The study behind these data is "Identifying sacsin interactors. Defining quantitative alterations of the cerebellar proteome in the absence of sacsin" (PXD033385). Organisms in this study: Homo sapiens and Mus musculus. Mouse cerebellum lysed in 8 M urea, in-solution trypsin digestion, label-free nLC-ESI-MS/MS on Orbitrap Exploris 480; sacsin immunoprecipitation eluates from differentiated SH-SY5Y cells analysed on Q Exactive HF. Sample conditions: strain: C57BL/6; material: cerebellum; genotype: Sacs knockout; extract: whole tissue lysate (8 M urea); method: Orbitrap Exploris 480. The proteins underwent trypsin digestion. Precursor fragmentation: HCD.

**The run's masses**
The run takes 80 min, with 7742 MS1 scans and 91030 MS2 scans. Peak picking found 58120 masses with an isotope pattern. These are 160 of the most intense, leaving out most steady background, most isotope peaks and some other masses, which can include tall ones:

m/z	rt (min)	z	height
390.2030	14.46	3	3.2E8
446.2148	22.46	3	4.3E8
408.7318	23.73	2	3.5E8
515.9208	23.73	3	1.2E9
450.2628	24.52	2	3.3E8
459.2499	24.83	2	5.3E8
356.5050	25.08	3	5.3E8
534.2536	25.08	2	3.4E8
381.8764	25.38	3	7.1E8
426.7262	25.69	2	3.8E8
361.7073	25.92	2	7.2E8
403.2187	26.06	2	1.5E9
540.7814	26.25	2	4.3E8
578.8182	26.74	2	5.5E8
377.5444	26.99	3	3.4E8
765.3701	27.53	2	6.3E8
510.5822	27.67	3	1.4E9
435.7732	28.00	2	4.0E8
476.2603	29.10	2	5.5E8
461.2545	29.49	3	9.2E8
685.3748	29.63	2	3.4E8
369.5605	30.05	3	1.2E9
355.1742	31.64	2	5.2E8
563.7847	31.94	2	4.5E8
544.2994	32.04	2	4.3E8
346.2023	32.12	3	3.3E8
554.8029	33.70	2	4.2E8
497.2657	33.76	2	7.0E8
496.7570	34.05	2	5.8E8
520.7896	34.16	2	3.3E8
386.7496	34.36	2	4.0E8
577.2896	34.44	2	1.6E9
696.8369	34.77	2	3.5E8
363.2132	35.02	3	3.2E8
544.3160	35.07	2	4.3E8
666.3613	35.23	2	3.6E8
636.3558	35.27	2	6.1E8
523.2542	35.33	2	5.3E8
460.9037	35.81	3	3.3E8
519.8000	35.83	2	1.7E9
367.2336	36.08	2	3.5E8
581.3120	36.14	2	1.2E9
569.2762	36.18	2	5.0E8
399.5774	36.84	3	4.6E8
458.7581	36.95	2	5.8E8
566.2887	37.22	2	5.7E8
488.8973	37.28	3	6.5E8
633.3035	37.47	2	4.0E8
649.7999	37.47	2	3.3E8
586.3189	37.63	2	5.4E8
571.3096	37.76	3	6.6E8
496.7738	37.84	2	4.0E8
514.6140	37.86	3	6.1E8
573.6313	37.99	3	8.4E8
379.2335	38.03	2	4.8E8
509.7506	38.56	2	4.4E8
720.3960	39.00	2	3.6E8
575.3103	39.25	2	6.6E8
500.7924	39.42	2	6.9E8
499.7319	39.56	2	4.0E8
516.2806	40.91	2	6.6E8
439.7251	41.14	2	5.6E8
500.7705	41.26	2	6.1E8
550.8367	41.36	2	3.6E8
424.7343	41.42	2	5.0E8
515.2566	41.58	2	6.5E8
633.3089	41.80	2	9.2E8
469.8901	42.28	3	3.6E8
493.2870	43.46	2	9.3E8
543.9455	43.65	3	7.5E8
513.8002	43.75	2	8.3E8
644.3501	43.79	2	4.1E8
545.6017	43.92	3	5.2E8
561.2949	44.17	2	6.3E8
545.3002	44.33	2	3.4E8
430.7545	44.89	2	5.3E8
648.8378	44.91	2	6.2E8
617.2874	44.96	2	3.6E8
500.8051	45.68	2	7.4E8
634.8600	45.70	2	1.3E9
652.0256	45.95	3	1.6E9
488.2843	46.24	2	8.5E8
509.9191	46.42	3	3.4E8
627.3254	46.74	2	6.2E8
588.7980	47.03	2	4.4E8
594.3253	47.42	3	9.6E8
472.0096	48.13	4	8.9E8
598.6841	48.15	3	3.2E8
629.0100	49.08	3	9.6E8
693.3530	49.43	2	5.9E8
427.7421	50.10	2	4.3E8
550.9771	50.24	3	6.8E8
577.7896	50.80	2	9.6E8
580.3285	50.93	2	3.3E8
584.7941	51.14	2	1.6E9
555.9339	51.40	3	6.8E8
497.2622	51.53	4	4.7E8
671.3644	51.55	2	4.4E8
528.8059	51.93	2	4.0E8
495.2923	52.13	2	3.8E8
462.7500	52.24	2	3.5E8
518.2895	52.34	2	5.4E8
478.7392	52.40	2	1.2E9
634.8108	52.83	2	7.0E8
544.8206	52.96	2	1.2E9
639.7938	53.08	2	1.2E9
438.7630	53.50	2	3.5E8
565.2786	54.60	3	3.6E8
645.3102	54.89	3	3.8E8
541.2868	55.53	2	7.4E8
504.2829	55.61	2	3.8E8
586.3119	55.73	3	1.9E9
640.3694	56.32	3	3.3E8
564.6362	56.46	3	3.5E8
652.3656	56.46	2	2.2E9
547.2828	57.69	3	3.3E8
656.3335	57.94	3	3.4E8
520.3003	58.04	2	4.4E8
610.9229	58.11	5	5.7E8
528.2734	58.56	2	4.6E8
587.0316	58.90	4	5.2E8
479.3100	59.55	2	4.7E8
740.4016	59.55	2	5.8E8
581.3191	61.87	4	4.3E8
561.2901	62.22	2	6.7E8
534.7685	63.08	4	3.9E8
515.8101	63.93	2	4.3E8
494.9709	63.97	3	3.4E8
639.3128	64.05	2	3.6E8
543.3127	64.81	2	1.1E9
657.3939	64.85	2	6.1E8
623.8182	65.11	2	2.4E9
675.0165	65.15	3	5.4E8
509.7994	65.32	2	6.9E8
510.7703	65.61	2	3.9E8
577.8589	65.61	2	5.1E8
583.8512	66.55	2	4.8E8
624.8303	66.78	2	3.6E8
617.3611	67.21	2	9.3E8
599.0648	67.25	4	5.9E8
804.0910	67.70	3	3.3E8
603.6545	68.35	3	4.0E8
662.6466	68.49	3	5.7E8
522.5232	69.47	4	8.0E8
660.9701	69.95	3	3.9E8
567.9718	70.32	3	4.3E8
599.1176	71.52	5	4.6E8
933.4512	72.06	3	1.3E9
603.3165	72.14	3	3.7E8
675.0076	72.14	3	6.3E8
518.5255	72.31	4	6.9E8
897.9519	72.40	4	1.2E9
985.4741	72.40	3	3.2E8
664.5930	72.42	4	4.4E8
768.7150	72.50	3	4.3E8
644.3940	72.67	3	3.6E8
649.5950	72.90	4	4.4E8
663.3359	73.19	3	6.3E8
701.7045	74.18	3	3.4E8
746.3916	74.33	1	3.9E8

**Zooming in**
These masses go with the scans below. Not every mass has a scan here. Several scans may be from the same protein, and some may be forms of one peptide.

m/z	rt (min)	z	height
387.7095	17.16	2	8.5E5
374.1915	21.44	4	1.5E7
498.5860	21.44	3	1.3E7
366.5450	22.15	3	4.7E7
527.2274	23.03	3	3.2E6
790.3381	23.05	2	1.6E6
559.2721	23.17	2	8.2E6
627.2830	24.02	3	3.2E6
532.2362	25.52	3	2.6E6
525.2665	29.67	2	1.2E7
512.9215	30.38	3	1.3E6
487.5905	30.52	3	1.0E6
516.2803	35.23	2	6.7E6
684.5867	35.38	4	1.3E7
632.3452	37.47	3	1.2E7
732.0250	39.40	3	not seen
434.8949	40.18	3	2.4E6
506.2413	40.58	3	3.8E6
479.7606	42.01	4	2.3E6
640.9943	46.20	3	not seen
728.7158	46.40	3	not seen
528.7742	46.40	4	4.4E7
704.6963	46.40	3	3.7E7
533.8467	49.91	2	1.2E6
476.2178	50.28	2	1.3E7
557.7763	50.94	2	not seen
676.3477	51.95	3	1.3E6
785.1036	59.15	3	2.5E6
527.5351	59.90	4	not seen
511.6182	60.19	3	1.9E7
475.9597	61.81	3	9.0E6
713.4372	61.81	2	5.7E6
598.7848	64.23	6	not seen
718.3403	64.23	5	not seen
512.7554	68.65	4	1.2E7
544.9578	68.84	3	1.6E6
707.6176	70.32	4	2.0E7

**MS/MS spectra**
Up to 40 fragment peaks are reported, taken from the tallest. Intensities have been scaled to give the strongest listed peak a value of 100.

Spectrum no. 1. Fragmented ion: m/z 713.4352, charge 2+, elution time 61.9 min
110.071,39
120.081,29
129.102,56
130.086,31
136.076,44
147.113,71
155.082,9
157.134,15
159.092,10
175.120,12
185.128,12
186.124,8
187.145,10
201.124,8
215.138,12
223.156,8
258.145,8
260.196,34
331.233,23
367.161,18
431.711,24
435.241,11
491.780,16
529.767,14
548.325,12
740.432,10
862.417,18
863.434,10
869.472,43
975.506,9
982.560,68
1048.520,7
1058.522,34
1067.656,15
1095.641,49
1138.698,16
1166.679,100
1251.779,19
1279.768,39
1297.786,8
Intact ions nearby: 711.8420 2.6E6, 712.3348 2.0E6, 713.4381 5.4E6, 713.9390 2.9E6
Peptide: LRVLEEELLALK (prob. 99%)
Peak assignments: y1-H2O = 129.102 | y1-NH3 = 130.086 | y1 = 147.113 | internal LA-CO = 157.134 | internal LA = 185.128 | y2 = 260.196 | y3 = 331.233 | b7++ = 435.241 | b8++ = 491.780 | b9++ = 548.325 | b6 = 740.432 | b7 = 869.472 | b8 = 982.560 | b9 = 1095.641 | b10 = 1166.679 | b11 = 1279.768

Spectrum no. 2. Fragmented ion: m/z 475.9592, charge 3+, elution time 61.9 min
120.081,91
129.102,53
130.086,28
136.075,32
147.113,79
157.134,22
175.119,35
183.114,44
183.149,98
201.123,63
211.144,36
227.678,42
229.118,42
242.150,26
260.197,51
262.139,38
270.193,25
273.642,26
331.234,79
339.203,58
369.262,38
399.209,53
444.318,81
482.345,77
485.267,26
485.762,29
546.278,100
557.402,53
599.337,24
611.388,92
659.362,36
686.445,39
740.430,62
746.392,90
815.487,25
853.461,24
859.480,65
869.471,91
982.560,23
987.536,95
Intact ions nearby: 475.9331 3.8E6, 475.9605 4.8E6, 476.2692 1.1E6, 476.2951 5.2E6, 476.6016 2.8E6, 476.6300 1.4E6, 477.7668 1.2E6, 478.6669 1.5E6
The same neutral mass as scan 1, in a different charge state and at about the same time. Shared peaks include scan 1's b6, b7, b8, y1, y2 and y3.
Peptide: LRVLEEELLALK (prob. 99%)
Peak assignments: y1-H2O = 129.102 | y1-NH3 = 130.086 | y1 = 147.113 | y2 = 260.197 | b2 = 270.193 | y3 = 331.234 | b3 = 369.262 | y4 = 444.318 | b4 = 482.345 | y5 = 557.402 | b5 = 611.388 | y6 = 686.445 | b6 = 740.430 | y7 = 815.487 | b7 = 869.471 | b8 = 982.560

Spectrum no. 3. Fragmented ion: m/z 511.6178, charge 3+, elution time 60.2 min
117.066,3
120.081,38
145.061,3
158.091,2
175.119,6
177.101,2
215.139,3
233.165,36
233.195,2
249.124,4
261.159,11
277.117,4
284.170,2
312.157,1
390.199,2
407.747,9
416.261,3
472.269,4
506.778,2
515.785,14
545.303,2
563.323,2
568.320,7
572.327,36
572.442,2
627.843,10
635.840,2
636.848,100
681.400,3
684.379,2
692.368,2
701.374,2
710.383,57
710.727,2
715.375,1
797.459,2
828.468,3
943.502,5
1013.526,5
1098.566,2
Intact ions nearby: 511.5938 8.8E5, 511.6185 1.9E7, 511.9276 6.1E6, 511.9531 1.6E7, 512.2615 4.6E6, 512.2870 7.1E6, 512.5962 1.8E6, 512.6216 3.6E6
Peptide: LFELSELREGLAR (prob. 99%)
Peak assignments: F immonium = 120.081 | y1-NH3 = 158.091 | y1 = 175.119 | a2 = 233.165 | internal FE-CO = 249.124 | b2 = 261.159 | internal FE = 277.117 | b3 = 390.199 | y7++ = 407.747 | y4 = 416.261 | y8++ = 472.269 | y9-H2O++ = 506.778 | y9++ = 515.785 | y5 = 545.303 | y10-H2O++ = 563.323 | y10++ = 572.327 | y11-H2O++ = 627.843 | b11-NH3++ = 635.840 | y11++ = 636.848 | y6-NH3 = 684.379 | y12-H2O++ = 701.374 | y12++ = 710.383 | y7-NH3 = 797.459 | y9-NH3 = 1013.526
Likely interfering peptide: SGEGFIDFIGQVHK, 3+, precursor 511.93. Ions: b2 = 145.061 | y2 = 284.170 | y5 = 568.320 | y6 = 681.400 | y7 = 828.468 | y8 = 943.502

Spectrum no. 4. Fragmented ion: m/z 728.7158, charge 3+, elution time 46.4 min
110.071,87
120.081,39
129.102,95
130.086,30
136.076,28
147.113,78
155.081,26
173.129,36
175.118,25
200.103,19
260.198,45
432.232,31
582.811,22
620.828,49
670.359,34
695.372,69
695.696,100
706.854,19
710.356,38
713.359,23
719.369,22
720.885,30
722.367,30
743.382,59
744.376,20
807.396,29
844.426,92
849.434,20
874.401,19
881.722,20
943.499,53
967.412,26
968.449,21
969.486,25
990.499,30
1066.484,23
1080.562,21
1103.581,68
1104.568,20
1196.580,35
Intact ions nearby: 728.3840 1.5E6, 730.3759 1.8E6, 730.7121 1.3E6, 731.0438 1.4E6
Peptide: RTFSDLAAQLHVTPGSAQQR picked at isotope +1 (prob. 90%)
Peak assignments: H immonium = 110.071 | F immonium = 120.081 | y1 = 175.118 | b11++ = 620.828 | b12++ = 670.359 | b13++ = 720.885 | precursor-H2O+++ = 722.367 | y7 = 743.382 | y8 = 844.426 | y9 = 943.499 | b9 = 990.499 | y10 = 1080.562 | b10 = 1103.581

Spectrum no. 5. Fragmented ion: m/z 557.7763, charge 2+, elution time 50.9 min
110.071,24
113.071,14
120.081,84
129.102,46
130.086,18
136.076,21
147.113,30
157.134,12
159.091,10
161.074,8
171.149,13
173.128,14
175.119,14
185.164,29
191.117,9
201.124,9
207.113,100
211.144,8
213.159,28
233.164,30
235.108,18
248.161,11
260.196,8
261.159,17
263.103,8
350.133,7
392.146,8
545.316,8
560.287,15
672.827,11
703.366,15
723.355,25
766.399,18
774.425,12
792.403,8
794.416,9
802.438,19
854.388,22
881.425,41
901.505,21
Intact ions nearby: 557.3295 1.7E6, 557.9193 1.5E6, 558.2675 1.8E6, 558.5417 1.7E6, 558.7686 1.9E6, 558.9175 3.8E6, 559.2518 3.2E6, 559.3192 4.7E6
Peptide: LFMYGPMAGK (prob. 90%)
Peak assignments: F immonium = 120.081 | y1-H2O = 129.102 | y1-NH3 = 130.086 | Y immonium = 136.076 | y1 = 147.113 | a2 = 233.164 | b2 = 261.159 | y6 = 560.287 | y7 = 723.355 | y8 = 854.388

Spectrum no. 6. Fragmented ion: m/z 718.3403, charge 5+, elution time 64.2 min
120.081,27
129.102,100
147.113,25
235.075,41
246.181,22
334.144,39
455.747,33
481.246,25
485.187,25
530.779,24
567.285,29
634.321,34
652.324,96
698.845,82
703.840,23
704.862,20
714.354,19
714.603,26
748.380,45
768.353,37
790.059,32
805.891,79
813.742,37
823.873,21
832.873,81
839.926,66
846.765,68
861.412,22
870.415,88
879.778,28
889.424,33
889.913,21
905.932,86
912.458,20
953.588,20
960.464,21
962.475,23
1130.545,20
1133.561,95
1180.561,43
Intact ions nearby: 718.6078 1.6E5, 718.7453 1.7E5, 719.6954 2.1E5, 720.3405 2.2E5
Peptide: EAGHGTQKEEIPEEELAEDVEEIDHAERELR (prob. 90%)
Peak assignments: y7++ = 455.747 | internal PEEE = 485.187 | y10++ = 634.321 | y11++ = 698.845 | y12++ = 748.380 | b14++ = 768.353 | y13++ = 805.891 | b15-H2O++ = 823.873 | b15++ = 832.873 | y14-H2O++ = 861.412 | y14++ = 870.415 | b16++ = 889.424 | y15++ = 905.932 | y16++ = 962.475 | b11 = 1180.561

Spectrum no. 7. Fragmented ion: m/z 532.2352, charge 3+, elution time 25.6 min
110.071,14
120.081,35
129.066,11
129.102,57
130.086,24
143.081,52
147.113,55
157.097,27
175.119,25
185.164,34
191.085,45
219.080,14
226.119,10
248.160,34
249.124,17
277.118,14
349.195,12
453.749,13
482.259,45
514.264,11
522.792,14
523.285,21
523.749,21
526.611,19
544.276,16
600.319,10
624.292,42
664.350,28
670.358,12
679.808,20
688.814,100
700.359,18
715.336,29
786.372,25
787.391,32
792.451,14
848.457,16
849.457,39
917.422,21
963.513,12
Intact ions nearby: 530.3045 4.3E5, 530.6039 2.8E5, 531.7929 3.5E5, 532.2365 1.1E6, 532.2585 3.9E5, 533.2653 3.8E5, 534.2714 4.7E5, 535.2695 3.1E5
Peptide: SMEC[Carbamidomethyl]NLEEARAER (prob. 90%)
Peak assignments: y1 = 175.119 | a2 = 191.085 | b2 = 219.080 | y9++ = 544.276 | y10++ = 624.292 | y11-H2O++ = 679.808 | y11++ = 688.814

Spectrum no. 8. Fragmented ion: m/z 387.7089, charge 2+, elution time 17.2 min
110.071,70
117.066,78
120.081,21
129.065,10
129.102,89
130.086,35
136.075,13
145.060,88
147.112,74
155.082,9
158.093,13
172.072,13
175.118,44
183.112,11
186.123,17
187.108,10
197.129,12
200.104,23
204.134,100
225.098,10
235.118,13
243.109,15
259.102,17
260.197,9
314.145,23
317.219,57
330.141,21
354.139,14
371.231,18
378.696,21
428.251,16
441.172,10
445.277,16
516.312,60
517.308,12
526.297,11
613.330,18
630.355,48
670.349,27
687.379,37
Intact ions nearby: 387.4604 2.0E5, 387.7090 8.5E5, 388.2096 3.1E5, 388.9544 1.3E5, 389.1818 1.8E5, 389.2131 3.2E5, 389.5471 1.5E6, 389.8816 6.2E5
Peptide: SGNAQIGK (prob. 99%)
Peak assignments: a2 = 117.066 | y1-H2O = 129.102 | y1-NH3 = 130.086 | b2 = 145.060 | y1 = 147.112 | internal GN = 172.072 | y2-H2O = 186.123 | y2-NH3 = 187.108 | internal AQ = 200.104 | y2 = 204.134 | internal GNA = 243.109 | b3 = 259.102 | internal NAQ = 314.145 | y3 = 317.219 | b4 = 330.141 | precursor-H2O++ = 378.696 | y4-NH3 = 428.251 | b5-NH3 = 441.172 | y4 = 445.277 | y5 = 516.312 | y6-NH3 = 613.330 | y6 = 630.355 | y7-NH3 = 670.349 | y7 = 687.379

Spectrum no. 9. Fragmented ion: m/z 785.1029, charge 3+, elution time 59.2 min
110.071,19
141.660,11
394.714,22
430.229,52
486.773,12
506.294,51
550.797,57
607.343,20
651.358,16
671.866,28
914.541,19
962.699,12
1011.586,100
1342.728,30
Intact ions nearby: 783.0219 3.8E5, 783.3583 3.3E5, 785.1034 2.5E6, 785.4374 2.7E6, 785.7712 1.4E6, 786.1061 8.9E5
Peptide: [Acetyl]-AGARPGVHALQLEPPTVVETLR (prob. 90%)
Peak assignments: H immonium = 110.071 | b8++ = 394.714 | b9++ = 430.229 | b10++ = 486.773 | y9++ = 506.294 | b11++ = 550.797 | b12++ = 607.343 | b7 = 651.358 | b13++ = 671.866 | y8 = 914.541 | y9 = 1011.586 | b13 = 1342.728

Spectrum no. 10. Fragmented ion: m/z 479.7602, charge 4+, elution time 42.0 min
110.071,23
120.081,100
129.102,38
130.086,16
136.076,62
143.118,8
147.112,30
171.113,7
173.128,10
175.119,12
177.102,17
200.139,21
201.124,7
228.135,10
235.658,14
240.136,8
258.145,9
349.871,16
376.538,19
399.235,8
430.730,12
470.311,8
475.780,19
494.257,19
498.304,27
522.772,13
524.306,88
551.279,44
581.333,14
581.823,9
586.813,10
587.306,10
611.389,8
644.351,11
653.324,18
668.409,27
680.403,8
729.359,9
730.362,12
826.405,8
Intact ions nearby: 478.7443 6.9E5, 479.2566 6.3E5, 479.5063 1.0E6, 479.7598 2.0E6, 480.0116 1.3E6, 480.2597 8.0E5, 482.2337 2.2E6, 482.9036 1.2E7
Peptide: IREVLGFGGPDTRLEEK (prob. 99%)
Peak assignments: F immonium = 120.081 | y1-H2O = 129.102 | y1-NH3 = 130.086 | y1 = 147.112 | y2-H2O = 258.145 | b3 = 399.235 | a4 = 470.311 | y8++ = 494.257 | b4 = 498.304 | y9++ = 522.772 | y10++ = 551.279 | b5 = 611.389 | y12++ = 653.324 | b6 = 668.409

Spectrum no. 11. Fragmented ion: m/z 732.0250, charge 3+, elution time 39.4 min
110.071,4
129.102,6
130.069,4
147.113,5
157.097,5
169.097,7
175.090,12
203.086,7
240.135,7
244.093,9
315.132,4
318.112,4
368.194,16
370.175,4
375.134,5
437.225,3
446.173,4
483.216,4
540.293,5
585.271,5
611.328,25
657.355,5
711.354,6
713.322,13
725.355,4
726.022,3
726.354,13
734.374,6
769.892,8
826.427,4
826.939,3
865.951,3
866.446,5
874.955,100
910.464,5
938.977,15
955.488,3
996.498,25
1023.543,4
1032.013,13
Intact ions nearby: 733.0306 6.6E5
Peptide: MADGAPLAGVRGGLSDGEGPPGGR (prob. 90%)
Peak assignments: internal GV-CO = 129.102 | internal GV = 157.097 | internal AP = 169.097 | a2 = 175.090 | b2 = 203.086 | internal ADG = 244.093 | internal ADGA = 315.132 | b3 = 318.112 | b4 = 375.134 | b5 = 446.173 | y6 = 540.293 | y16-H2O++ = 725.355 | precursor-H2O+++ = 726.022 | y8 = 726.354 | y16++ = 734.374 | y17++ = 769.892 | y18++ = 826.427 | y19-H2O++ = 865.951 | y19-NH3++ = 866.446 | y19++ = 874.955 | y20++ = 910.464 | y21++ = 938.977 | y22++ = 996.498 | y23++ = 1032.013

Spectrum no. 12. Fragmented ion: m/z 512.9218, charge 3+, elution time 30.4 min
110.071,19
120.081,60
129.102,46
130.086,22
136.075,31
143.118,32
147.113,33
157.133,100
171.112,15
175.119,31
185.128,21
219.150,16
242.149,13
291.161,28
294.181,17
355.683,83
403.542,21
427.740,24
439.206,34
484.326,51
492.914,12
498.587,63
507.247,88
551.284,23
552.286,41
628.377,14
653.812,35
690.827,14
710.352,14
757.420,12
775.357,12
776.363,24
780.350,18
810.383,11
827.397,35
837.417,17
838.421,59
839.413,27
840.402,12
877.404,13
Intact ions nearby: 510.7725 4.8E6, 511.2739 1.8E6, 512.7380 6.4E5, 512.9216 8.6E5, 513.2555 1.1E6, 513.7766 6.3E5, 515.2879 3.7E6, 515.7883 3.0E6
Peptide: unassigned

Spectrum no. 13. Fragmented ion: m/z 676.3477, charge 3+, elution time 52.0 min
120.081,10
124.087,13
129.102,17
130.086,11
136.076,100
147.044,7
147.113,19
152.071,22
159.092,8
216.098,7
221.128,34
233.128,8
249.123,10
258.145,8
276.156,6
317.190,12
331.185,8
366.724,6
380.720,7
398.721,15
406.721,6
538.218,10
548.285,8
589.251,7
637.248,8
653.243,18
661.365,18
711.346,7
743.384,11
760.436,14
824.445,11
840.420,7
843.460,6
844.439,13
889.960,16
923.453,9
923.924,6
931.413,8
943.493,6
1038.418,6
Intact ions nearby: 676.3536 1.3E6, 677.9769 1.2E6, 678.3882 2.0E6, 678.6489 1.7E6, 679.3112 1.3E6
Peptide: TFSDLAAQLHVTPGSAQQR (prob. 90%)
Peak assignments: F immonium = 120.081 | internal GSA = 216.098 | a2 = 221.128 | b2 = 249.123 | y12++ = 661.365 | b14-NH3++ = 711.346 | y7 = 743.384 | y8 = 844.439 | y17++ = 889.960 | y9 = 943.493

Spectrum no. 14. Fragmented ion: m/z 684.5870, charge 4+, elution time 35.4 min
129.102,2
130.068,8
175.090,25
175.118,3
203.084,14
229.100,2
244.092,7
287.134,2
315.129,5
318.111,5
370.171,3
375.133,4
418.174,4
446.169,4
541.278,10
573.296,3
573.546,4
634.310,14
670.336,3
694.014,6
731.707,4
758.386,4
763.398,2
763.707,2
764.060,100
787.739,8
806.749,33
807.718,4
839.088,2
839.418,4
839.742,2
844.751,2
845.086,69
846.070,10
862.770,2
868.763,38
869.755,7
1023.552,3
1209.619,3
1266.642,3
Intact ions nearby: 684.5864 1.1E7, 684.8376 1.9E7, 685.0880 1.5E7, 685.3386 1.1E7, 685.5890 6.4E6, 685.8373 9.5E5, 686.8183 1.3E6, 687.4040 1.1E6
Against scan 11, the neutral mass is about 541.27 Da heavier. Recurring here: scan 11's b2, b3, b4 and b5. Moved by the same mass, divided by the ion's charge: that scan's y21++ to 1209.619 (y26++ here).
Peptide: MADGAPLAGVRGGLSDGEGPPGGRGEAQR (prob. 90%)
Peak assignments: a2 = 175.090 | y1 = 175.118 | b2 = 203.084 | internal ADG = 244.092 | internal ADGA = 315.129 | b3 = 318.111 | b4 = 375.133 | a5 = 418.174 | b5 = 446.169 | y11++ = 541.278 | y13++ = 634.310 | y21+++ = 670.336 | y22+++ = 694.014 | y23+++ = 731.707 | y24+++ = 764.060 | y25+++ = 787.739 | y26+++ = 806.749 | y27+++ = 845.086 | y28+++ = 868.763 | y26++ = 1209.619

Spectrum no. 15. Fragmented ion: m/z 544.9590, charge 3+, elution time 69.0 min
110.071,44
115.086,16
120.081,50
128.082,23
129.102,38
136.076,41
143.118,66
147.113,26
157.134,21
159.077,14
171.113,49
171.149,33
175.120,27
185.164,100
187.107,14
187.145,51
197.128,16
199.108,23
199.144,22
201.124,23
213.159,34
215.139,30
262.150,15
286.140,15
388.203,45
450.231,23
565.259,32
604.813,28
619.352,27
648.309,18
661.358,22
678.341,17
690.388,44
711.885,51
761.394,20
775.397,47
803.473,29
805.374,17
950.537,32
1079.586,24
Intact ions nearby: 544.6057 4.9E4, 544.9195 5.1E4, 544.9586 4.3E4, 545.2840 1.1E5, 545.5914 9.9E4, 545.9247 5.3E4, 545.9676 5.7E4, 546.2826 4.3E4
Peptide: no confident match

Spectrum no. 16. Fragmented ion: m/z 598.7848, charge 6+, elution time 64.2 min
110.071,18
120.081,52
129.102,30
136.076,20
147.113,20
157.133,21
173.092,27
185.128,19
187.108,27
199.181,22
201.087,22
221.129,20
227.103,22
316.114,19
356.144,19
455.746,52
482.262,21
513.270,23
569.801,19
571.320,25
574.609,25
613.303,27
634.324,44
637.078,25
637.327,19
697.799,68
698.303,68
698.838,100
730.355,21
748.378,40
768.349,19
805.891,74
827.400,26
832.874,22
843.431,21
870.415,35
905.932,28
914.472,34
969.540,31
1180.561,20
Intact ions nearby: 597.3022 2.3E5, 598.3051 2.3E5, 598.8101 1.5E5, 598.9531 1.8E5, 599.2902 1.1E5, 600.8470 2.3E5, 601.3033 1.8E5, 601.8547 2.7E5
The same neutral mass as scan 6, in a different charge state and at about the same time. Shared peaks include that scan's b15++, y7++, y10++, y11++, y12++, y13++, y14++ and y15++.
Peptide: EAGHGTQKEEIPEEELAEDVEEIDHAERELR (prob. 90%)
Peak assignments: H immonium = 110.071 | internal LA-CO = 157.133 | a2 = 173.092 | internal LA = 185.128 | b2 = 201.087 | internal PE = 227.103 | internal AED = 316.114 | internal PEE = 356.144 | y7++ = 455.746 | y9++ = 569.801 | y10++ = 634.324 | y11++ = 698.838 | y12++ = 748.378 | b14++ = 768.349 | y13++ = 805.891 | b15++ = 832.874 | y14++ = 870.415 | y15++ = 905.932 | b11 = 1180.561

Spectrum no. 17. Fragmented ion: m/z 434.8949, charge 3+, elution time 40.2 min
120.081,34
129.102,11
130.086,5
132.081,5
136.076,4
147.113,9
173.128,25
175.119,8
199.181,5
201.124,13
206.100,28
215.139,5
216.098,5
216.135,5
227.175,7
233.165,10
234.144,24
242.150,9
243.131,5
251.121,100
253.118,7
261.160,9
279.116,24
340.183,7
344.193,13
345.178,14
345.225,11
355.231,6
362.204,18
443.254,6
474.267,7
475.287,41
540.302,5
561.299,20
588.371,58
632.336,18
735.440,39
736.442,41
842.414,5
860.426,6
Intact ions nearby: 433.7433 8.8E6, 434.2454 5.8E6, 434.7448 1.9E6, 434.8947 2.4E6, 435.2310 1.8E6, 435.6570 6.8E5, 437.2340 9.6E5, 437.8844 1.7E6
Peptide: TVIEPMASEGLR (prob. 99%)
Peak assignments: a2 = 173.128 | y1 = 175.119 | b2 = 201.124 | y3 = 345.225 | b4 = 443.254 | y4 = 474.267 | b5 = 540.302 | y5 = 561.299 | y6 = 632.336 | y8-H2O = 842.414 | y8 = 860.426
Likely interfering peptide: MFILQSK, 2+, precursor 433.74. Ions: y1 = 147.113 | y2 = 234.144 | b2 = 279.116 | y3 = 362.204 | y4 = 475.287 | y5 = 588.371 | y6 = 735.440

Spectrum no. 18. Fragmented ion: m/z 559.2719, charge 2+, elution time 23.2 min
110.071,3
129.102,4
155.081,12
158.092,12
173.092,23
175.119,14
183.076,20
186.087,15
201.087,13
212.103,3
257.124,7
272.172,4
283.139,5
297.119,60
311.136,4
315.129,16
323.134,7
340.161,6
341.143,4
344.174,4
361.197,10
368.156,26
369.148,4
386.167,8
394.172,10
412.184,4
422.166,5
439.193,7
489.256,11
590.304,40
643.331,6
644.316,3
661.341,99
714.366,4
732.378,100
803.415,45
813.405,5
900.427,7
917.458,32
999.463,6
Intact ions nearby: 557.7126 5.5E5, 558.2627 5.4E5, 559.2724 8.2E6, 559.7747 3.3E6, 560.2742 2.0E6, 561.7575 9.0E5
Peptide: EANAAATQWR (prob. 99%)
Peak assignments: y1-NH3 = 158.092 | a2 = 173.092 | y1 = 175.119 | b2-H2O = 183.076 | internal AN = 186.087 | b2 = 201.087 | internal ANA = 257.124 | b3-H2O = 297.119 | b3 = 315.129 | y2-NH3 = 344.174 | y2 = 361.197 | b4-H2O = 368.156 | b4 = 386.167 | b5-H2O = 439.193 | y3 = 489.256 | y4 = 590.304 | y5-H2O = 643.331 | y5-NH3 = 644.316 | y5 = 661.341 | y6-H2O = 714.366 | y6 = 732.378 | y7 = 803.415 | y8-NH3 = 900.427 | y8 = 917.458

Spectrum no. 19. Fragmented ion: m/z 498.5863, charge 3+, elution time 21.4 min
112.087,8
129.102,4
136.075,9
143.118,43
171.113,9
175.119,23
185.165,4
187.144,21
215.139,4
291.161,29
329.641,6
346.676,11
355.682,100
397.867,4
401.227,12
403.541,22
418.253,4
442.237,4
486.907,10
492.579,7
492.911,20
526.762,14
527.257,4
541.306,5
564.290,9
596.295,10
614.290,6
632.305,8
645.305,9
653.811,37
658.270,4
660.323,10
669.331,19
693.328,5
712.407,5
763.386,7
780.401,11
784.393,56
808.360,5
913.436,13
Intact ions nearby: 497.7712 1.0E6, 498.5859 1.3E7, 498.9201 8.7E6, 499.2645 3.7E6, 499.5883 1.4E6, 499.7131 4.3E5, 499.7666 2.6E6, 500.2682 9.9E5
Peptide: GLDRVQDEYSRR (prob. 99%)
Peak assignments: R-NH3 immonium = 112.087 | Y immonium = 136.075 | a2 = 143.118 | b2 = 171.113 | y1 = 175.119 | y4++ = 291.161 | y5-H2O++ = 346.676 | y5++ = 355.682 | y3-NH3 = 401.227 | y9+++ = 403.541 | y3 = 418.253 | b4 = 442.237 | precursor-H2O+++ = 492.579 | precursor-NH3+++ = 492.911 | y8++ = 526.762 | b5 = 541.306 | y4-NH3 = 564.290 | y9-NH3++ = 596.295 | y10-NH3++ = 653.811 | b11++ = 660.323 | y5-NH3 = 693.328 | b7 = 784.393 | y6-NH3 = 808.360 | b8 = 913.436

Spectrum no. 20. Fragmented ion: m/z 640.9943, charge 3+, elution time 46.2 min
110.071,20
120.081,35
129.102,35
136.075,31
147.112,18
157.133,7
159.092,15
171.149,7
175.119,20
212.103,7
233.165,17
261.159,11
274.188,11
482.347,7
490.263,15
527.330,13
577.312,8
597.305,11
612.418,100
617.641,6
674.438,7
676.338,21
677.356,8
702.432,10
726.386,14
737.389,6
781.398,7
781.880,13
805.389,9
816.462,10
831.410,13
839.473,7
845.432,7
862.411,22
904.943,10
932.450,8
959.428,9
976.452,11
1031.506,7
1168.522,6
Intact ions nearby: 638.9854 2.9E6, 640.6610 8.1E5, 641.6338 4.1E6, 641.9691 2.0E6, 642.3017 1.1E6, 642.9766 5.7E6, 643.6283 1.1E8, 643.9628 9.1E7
Peptide: LRVLGYNQNGEWSEVR picked at isotope +1 (prob. 98%)
Peak assignments: Y immonium = 136.075 | W immonium = 159.092 | y1 = 175.119 | b4-NH3++ = 233.165 | y2 = 274.188 | b4 = 482.347 | y4 = 490.263 | a6 = 674.438 | y5 = 676.338 | b6 = 702.432 | y6 = 805.389 | y7 = 862.411 | y8-NH3 = 959.428 | y8 = 976.452

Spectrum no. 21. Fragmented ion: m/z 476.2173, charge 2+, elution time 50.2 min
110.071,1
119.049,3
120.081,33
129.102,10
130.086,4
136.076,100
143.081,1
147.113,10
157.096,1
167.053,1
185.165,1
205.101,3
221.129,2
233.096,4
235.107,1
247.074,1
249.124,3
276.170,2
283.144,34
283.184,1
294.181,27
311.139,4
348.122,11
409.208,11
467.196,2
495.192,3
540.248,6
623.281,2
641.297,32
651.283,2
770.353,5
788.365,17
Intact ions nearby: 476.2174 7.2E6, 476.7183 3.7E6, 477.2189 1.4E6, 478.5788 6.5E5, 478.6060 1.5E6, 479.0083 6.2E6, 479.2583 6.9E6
Peptide: YFTMDFK (prob. 99%)
Peak assignments: F immonium = 120.081 | y1-H2O = 129.102 | y1-NH3 = 130.086 | Y immonium = 136.076 | y1 = 147.113 | internal TM-CO = 205.101 | internal FT-CO = 221.129 | internal TM = 233.096 | internal MD = 247.074 | internal FT = 249.124 | y2-H2O = 276.170 | a2 = 283.144 | y2 = 294.181 | b2 = 311.139 | internal TMD = 348.122 | y3 = 409.208 | internal FTMD = 495.192 | y4 = 540.248 | y5-H2O = 623.281 | y5 = 641.297 | y6-H2O = 770.353 | y6 = 788.365

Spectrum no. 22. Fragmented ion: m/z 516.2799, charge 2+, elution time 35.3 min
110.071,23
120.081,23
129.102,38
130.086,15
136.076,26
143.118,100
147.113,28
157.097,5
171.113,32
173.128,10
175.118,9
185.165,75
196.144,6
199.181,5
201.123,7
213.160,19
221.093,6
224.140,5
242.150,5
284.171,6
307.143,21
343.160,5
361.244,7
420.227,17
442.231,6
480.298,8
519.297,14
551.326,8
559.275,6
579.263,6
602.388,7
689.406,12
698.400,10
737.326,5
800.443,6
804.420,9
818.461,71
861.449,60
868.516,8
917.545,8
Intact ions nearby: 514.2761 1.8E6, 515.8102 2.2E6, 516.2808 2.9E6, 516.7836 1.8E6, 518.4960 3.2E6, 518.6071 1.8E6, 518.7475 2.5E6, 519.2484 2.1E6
Peptide: AVGDGIVLC[Carbamidomethyl]K (prob. 99%)
Peak assignments: y1-H2O = 129.102 | y1-NH3 = 130.086 | a2 = 143.118 | y1 = 147.113 | internal VG = 157.097 | b2 = 171.113 | internal IV-CO = 185.165 | internal IV = 213.160 | y2 = 307.143 | b4 = 343.160 | y3 = 420.227 | y4 = 519.297 | y6 = 689.406 | y7 = 804.420 | y8 = 861.449

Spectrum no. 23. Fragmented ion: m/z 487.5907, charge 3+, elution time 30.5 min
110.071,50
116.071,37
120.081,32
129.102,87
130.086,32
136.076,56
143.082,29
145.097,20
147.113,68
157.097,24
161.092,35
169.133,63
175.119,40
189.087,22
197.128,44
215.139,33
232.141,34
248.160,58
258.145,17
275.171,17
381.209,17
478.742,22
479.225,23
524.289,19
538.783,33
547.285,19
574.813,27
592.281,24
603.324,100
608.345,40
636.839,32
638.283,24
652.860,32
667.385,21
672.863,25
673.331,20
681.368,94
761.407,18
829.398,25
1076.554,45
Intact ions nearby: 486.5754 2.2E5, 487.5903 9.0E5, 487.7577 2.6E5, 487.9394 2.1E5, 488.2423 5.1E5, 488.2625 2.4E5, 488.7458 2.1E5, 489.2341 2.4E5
Peptide: STPVSLDERIDTK (prob. 99%)
Peak assignments: y2-NH3++ = 116.071 | y1-H2O = 129.102 | y1-NH3 = 130.086 | y1 = 147.113 | a2 = 161.092 | b2 = 189.087 | y2 = 248.160 | a3 = 258.145 | y6++ = 381.209 | y9++ = 538.783 | y11++ = 636.839 | y6 = 761.407 | b8 = 829.398 | y9 = 1076.554

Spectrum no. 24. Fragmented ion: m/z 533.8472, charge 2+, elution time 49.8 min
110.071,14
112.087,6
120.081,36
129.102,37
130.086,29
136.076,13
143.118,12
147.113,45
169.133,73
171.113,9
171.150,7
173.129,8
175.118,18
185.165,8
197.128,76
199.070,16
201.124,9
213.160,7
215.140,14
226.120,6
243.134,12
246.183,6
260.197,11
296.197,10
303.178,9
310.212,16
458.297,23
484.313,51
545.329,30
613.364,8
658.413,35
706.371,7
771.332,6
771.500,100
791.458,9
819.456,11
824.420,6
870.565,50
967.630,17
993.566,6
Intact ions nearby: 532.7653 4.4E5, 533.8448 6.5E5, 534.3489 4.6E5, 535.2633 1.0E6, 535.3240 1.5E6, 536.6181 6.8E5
Peptide: VPVLISPTLK (prob. 99%)
Peak assignments: y1-H2O = 129.102 | y1-NH3 = 130.086 | y1 = 147.113 | a2 = 169.133 | internal IS-CO = 173.129 | internal VL-CO = 185.165 | b2 = 197.128 | internal IS = 201.124 | internal VL = 213.160 | internal TL = 215.140 | y2 = 260.197 | b3 = 296.197 | internal PVL = 310.212 | y4 = 458.297 | y9++ = 484.313 | y5 = 545.329 | y6 = 658.413 | y7 = 771.500 | y8 = 870.565

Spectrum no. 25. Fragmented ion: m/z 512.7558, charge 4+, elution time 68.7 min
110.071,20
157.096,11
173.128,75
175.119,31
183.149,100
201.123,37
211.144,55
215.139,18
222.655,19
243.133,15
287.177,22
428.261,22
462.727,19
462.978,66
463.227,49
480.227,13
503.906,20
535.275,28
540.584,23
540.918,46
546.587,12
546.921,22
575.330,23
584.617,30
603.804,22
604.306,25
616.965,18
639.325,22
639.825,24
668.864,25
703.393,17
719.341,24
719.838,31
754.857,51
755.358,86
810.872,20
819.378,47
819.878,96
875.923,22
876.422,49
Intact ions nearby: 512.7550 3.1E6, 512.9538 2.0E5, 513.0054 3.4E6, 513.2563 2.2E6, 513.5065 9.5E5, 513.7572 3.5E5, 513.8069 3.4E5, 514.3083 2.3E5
Peptide: LSPLEAC[Carbamidomethyl]AHSFFDELRR (prob. 99%)
Peak assignments: H immonium = 110.071 | a2 = 173.128 | y1 = 175.119 | b2 = 201.123 | y3++ = 222.655 | y4++ = 287.177 | y15++++ = 462.727 | y8++ = 535.275 | y13+++ = 546.587 | y13+++ iso1 = 546.921 | y9++ = 603.804 | y9++ iso1 = 604.306 | y10++ = 639.325 | y10++ iso1 = 639.825 | y11++ = 719.341 | y11++ iso1 = 719.838 | y12++ = 754.857 | y12++ iso1 = 755.358 | y13-NH3++ = 810.872 | y13++ = 819.378 | y14++ = 875.923

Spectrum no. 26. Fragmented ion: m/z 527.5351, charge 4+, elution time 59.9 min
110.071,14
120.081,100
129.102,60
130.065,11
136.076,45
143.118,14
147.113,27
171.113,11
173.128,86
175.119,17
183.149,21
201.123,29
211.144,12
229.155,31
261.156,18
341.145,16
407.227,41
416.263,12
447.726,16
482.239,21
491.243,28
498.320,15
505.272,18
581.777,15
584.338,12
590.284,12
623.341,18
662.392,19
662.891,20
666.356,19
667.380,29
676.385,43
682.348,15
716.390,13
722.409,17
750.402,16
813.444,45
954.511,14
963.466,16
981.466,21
Peptide: TVPLAGHVGFDSLPDQLVNK (prob. 90%)
Peak assignments: H immonium = 110.071 | F immonium = 120.081 | y1-H2O = 129.102 | y1 = 147.113 | a2 = 173.128 | internal PL-CO = 183.149 | b2 = 201.123 | internal PL = 211.144 | y2 = 261.156 | internal PDQ = 341.145 | y7++ = 407.227 | y5-NH3 = 584.338 | b7 = 676.385 | y6 = 716.390 | y7 = 813.444

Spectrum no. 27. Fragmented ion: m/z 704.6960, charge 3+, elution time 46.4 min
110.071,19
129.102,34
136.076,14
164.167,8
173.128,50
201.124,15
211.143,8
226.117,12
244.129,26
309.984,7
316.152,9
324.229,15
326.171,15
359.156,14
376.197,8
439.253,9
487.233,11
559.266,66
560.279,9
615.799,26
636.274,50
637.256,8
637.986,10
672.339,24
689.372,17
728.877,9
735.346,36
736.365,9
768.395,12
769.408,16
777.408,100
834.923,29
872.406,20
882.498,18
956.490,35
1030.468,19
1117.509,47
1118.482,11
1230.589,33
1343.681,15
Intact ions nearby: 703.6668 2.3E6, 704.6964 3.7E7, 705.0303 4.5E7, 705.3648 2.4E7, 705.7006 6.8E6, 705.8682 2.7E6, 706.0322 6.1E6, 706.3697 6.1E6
Peptide: SLDKDPLLLSGTHVMEGSGR (prob. 99%)
Peak assignments: H immonium = 110.071 | a2 = 173.128 | b2 = 201.124 | internal PL = 211.143 | internal DK = 244.129 | b3 = 316.152 | internal PLL = 324.229 | internal DPL = 326.171 | internal DKD = 359.156 | y4 = 376.197 | internal DPLL = 439.253 | y9++ = 487.233 | b5 = 559.266 | y12++ = 615.799 | y6 = 636.274 | y13++ = 672.339 | b13++ = 689.372 | y14++ = 728.877 | y7 = 735.346 | y15-H2O++ = 768.395 | b7 = 769.408 | y15++ = 777.408 | y16++ = 834.923 | y8 = 872.406 | b8 = 882.498 | y18++ = 956.490 | y10 = 1030.468 | y11 = 1117.509 | y12 = 1230.589 | y13 = 1343.681

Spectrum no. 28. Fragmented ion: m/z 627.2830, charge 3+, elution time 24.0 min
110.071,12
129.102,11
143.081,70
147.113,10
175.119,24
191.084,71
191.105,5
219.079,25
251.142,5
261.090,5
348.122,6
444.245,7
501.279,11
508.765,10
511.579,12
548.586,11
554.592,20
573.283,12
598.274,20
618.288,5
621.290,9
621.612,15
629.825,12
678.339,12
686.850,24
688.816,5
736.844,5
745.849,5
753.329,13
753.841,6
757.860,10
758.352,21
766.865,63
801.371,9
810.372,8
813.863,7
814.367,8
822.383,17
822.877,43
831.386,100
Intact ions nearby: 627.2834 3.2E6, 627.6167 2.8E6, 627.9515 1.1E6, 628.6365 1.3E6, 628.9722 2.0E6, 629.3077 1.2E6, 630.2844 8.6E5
Against scan 7, the neutral mass is about 285.14 Da heavier. Shared peaks include that scan's b2 and y1. Moved by the same mass, divided by the ion's charge: that scan's y9++ to 686.850 (y11++ here), y10++ to 766.865 (y12++ here), y11++ to 831.386 (y13++ here).
Peptide: SMEC[Carbamidomethyl]NLEEARAERER (prob. 99%)
Peak assignments: y1 = 175.119 | a2 = 191.084 | b2 = 219.079 | internal ME = 261.090 | b3 = 348.122 | y7++ = 444.245 | y8++ = 508.765 | y12+++ = 511.579 | y13+++ = 554.592 | y9++ = 573.283 | y14+++ = 598.274 | precursor-NH3+++ = 621.612 | y10++ = 629.825 | y11-NH3++ = 678.339 | y11++ = 686.850 | y12-H2O++ = 757.860 | y12-NH3++ = 758.352 | y12++ = 766.865 | y13-H2O++ = 822.383 | y13-NH3++ = 822.877 | y13++ = 831.386

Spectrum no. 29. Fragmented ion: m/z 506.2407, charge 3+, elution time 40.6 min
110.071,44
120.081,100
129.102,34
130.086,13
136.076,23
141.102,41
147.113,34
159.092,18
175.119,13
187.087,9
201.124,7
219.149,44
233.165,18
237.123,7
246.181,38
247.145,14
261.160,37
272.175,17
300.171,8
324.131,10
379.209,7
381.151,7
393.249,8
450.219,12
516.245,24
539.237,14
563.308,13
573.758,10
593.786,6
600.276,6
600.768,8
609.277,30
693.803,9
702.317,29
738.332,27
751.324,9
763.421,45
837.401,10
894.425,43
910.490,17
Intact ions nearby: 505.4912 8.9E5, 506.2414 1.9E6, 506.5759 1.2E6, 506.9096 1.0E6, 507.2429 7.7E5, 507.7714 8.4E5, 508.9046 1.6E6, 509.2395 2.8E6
Peptide: LWADHGVQAC[Carbamidomethyl]FGR (prob. 99%)
Peak assignments: H immonium = 110.071 | F immonium = 120.081 | W immonium = 159.092 | y1 = 175.119 | a2 = 272.175 | b2 = 300.171 | internal ADH = 324.131 | y3 = 379.209 | internal ADHG = 381.151 | y9++ = 516.245 | y4 = 539.237 | y10++ = 573.758 | y11-H2O++ = 600.276 | y11-NH3++ = 600.768 | y11++ = 609.277 | y12-NH3++ = 693.803 | y12++ = 702.317 | y6 = 738.332 | y7 = 837.401 | y8 = 894.425

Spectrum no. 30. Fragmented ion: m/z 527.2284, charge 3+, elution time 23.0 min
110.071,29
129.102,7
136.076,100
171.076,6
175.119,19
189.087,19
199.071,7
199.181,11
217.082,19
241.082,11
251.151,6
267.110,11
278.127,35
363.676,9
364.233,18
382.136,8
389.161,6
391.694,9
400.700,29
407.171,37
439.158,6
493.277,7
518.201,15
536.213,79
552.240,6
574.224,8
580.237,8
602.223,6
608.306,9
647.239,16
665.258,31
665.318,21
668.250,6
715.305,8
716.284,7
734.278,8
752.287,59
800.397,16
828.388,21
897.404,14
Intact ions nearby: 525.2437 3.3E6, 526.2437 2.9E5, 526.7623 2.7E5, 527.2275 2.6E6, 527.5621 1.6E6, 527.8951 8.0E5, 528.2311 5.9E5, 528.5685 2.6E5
Peptide: IIHEDGYSEEECR (prob. 99%)
Peak assignments: H immonium = 110.071 | Y immonium = 136.076 | y1 = 175.119 | internal SE-CO = 189.087 | internal SE-H2O = 199.071 | a2 = 199.181 | internal SE = 217.082 | internal IH = 251.151 | internal HE = 267.110 | y2 = 278.127 | b3 = 364.233 | internal HED = 382.136 | y3-H2O = 389.161 | y3 = 407.171 | internal HEDG = 439.158 | b4 = 493.277 | y4-H2O = 518.201 | y4 = 536.213 | b5 = 608.306 | y5-H2O = 647.239 | y5 = 665.258 | b6 = 665.318 | y11-H2O++ = 668.250 | y6-H2O = 734.278 | y6 = 752.287 | a7 = 800.397 | b7 = 828.388 | b8-H2O = 897.404

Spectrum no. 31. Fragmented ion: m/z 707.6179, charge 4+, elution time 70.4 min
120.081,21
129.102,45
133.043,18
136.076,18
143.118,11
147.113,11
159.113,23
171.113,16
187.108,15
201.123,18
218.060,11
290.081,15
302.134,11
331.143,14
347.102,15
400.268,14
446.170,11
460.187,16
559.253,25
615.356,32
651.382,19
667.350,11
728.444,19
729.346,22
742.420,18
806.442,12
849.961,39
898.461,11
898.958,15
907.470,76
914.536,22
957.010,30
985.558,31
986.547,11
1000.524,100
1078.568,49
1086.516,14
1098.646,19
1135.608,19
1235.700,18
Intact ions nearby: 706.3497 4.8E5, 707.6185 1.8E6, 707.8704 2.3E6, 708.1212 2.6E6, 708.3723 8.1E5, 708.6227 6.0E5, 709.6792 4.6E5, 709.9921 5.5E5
Peptide: LGC[Carbamidomethyl]EVLGVSVDSQFTHLAWINTPRK (prob. 99%)
Peak assignments: F immonium = 120.081 | y1-H2O = 129.102 | C(cam) immonium = 133.043 | a2 = 143.118 | y1 = 147.113 | internal VS-CO = 159.113 | b2 = 171.113 | internal VS = 187.108 | internal GC[Carbamidomethyl] = 218.060 | internal C[Carbamidomethyl]E = 290.081 | internal SVD = 302.134 | b3 = 331.143 | internal GC[Carbamidomethyl]E = 347.102 | y3 = 400.268 | internal GC[Carbamidomethyl]EV = 446.170 | b4 = 460.187 | b5 = 559.253 | y5 = 615.356 | y17+++ = 667.350 | y6 = 728.444 | y12++ = 742.420 | y13++ = 806.442 | y14++ = 849.961 | y15-H2O++ = 898.461 | y15-NH3++ = 898.958 | y15++ = 907.470 | y7 = 914.536 | y16++ = 957.010 | y8 = 985.558 | y17++ = 1000.524 | y19++ = 1078.568 | y9 = 1098.646 | y10 = 1235.700

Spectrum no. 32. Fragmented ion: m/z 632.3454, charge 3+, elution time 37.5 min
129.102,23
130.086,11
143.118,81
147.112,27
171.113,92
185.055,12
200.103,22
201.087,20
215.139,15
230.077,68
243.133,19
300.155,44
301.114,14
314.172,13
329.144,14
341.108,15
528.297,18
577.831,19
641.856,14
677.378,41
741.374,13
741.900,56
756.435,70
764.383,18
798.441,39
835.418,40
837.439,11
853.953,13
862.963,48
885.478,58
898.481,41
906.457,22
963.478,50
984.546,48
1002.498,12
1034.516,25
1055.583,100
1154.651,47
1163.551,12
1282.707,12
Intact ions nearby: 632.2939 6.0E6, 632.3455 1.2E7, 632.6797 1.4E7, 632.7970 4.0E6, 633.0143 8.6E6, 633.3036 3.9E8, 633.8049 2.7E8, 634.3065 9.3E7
Peptide: VAELEAQVAVEPVRAGEK (prob. 99%)
Peak assignments: y1-H2O = 129.102 | y1-NH3 = 130.086 | a2 = 143.118 | y1 = 147.112 | b2 = 171.113 | internal AQ = 200.103 | internal AE = 201.087 | internal EL-CO = 215.139 | internal EL = 243.133 | b3 = 300.155 | internal AEL = 314.172 | internal EAQ = 329.144 | y10++ = 528.297 | y11++ = 577.831 | y12++ = 641.856 | y13++ = 677.378 | b7 = 741.374 | y14++ = 741.900 | y7 = 756.435 | y15++ = 798.441 | y16-H2O++ = 853.953 | y16++ = 862.963 | y8 = 885.478 | y17++ = 898.481 | y9 = 984.546 | y10 = 1055.583 | y11 = 1154.651 | y12 = 1282.707

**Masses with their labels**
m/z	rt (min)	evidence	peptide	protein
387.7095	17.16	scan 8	SGNAQIGK	Prdx2
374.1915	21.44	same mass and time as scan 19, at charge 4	GLDRVQDEYSRR	Sv2a
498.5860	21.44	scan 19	GLDRVQDEYSRR	Sv2a
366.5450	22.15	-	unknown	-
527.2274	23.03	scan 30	IIHEDGYSEEECR	Gnai2
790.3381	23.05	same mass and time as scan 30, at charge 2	IIHEDGYSEEECR	Gnai2
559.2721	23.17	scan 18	EANAAATQWR	Homer3
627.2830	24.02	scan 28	SMEC[Carbamidomethyl]NLEEARAERER	Homer3
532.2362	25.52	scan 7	SMEC[Carbamidomethyl]NLEEARAER	Homer3
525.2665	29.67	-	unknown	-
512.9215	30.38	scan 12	unknown	-
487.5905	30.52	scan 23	STPVSLDERIDTK	Dmxl1
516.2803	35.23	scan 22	AVGDGIVLC[Carbamidomethyl]K	Pls3 (or a close relative)
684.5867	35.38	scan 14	MADGAPLAGVRGGLSDGEGPPGGRGEAQR	Sv2a
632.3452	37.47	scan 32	VAELEAQVAVEPVRAGEK	Homer3
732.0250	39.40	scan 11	MADGAPLAGVRGGLSDGEGPPGGR	Sv2a
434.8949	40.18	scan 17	TVIEPMASEGLR	Atp2b1
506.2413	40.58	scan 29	LWADHGVQAC[Carbamidomethyl]FGR	Gnai2
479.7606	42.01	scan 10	IREVLGFGGPDTRLEEK	Plcb3
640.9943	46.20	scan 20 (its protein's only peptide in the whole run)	LRVLGYNQNGEWSEVR picked at isotope +1	Abl2 (rests on one peptide)
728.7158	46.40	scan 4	RTFSDLAAQLHVTPGSAQQR picked at isotope +1	Bcl-2-like protein 2 (D3Z5F7)
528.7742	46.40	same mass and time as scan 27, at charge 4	SLDKDPLLLSGTHVMEGSGR	Atp2b1
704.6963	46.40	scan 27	SLDKDPLLLSGTHVMEGSGR	Atp2b1
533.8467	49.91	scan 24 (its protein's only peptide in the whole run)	VPVLISPTLK	Abl2 (rests on one peptide)
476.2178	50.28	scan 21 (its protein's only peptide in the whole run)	YFTMDFK	Adcyap1r1 (rests on one peptide)
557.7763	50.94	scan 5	LFMYGPMAGK	Dmxl1
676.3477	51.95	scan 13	TFSDLAAQLHVTPGSAQQR	Bcl-2-like protein 2 (D3Z5F7)
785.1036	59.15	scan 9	[Acetyl]-AGARPGVHALQLEPPTVVETLR	Plcb3
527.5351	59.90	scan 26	TVPLAGHVGFDSLPDQLVNK	Septin6
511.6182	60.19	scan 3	LFELSELREGLAR	Homer3
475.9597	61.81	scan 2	LRVLEEELLALK	Hibch
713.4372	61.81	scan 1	LRVLEEELLALK	Hibch
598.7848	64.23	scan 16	EAGHGTQKEEIPEEELAEDVEEIDHAERELR	Atp2b1
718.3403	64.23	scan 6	EAGHGTQKEEIPEEELAEDVEEIDHAERELR	Atp2b1
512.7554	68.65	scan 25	LSPLEAC[Carbamidomethyl]AHSFFDELRR	Gsk3a
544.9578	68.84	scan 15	unknown	-
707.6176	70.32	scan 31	LGC[Carbamidomethyl]EVLGVSVDSQFTHLAWINTPRK	Prdx2

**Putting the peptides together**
- Scans 3, 7, 18, 28 and 32: 5 peptides of Homer protein homolog 3 (Homer3, Q99JP6). These scans cover residues 205-214, 231-248, 308-322 and 338-350 of its 356 residues.
- Scans 4 and 13: 2 peptides of Bcl-2-like protein 2 (Gm20521, D3Z5F7). These scans cover residues 59-78 of its 333 residues.
- Scans 5 and 23: 2 peptides of DmX-like protein 1 (Dmxl1, Q6PNC0). These scans cover residues 889-901 and 1159-1168 of its 3013 residues.
- Scans 6, 16, 17 and 27: 3 peptides of Plasma membrane calcium-transporting ATPase 1 (Atp2b1, G5E829). These scans cover residues 253-272, 635-646 and 1071-1101 of its 1220 residues.
- Scans 8 and 31: 2 peptides of Peroxiredoxin-2 (Prdx2, Q61171). These scans cover residues 3-10 and 68-92 of its 198 residues.
- Scans 9 and 10: 2 peptides of 1-phosphatidylinositol 4,5-bisphosphate phosphodiesterase beta-3 (Plcb3, P51432). These scans cover residues 2-23 and 86-102 of its 1234 residues.
- Scans 11, 14 and 19: 3 peptides of Synaptic vesicle glycoprotein 2A (Sv2a, Q9JIS5). These scans cover residues 33-44 and 113-141 of its 742 residues.
- Scans 20 and 24: 2 peptides of Tyrosine-protein kinase ABL2 (Abl2, Q4JIM5). These scans cover residues 134-149 and 931-940 of its 1182 residues.
- Scans 29 and 30: 2 peptides of Guanine nucleotide-binding protein G(i) subunit alpha-2 (Gnai2, P08752). These scans cover residues 55-67 and 131-143 of its 355 residues.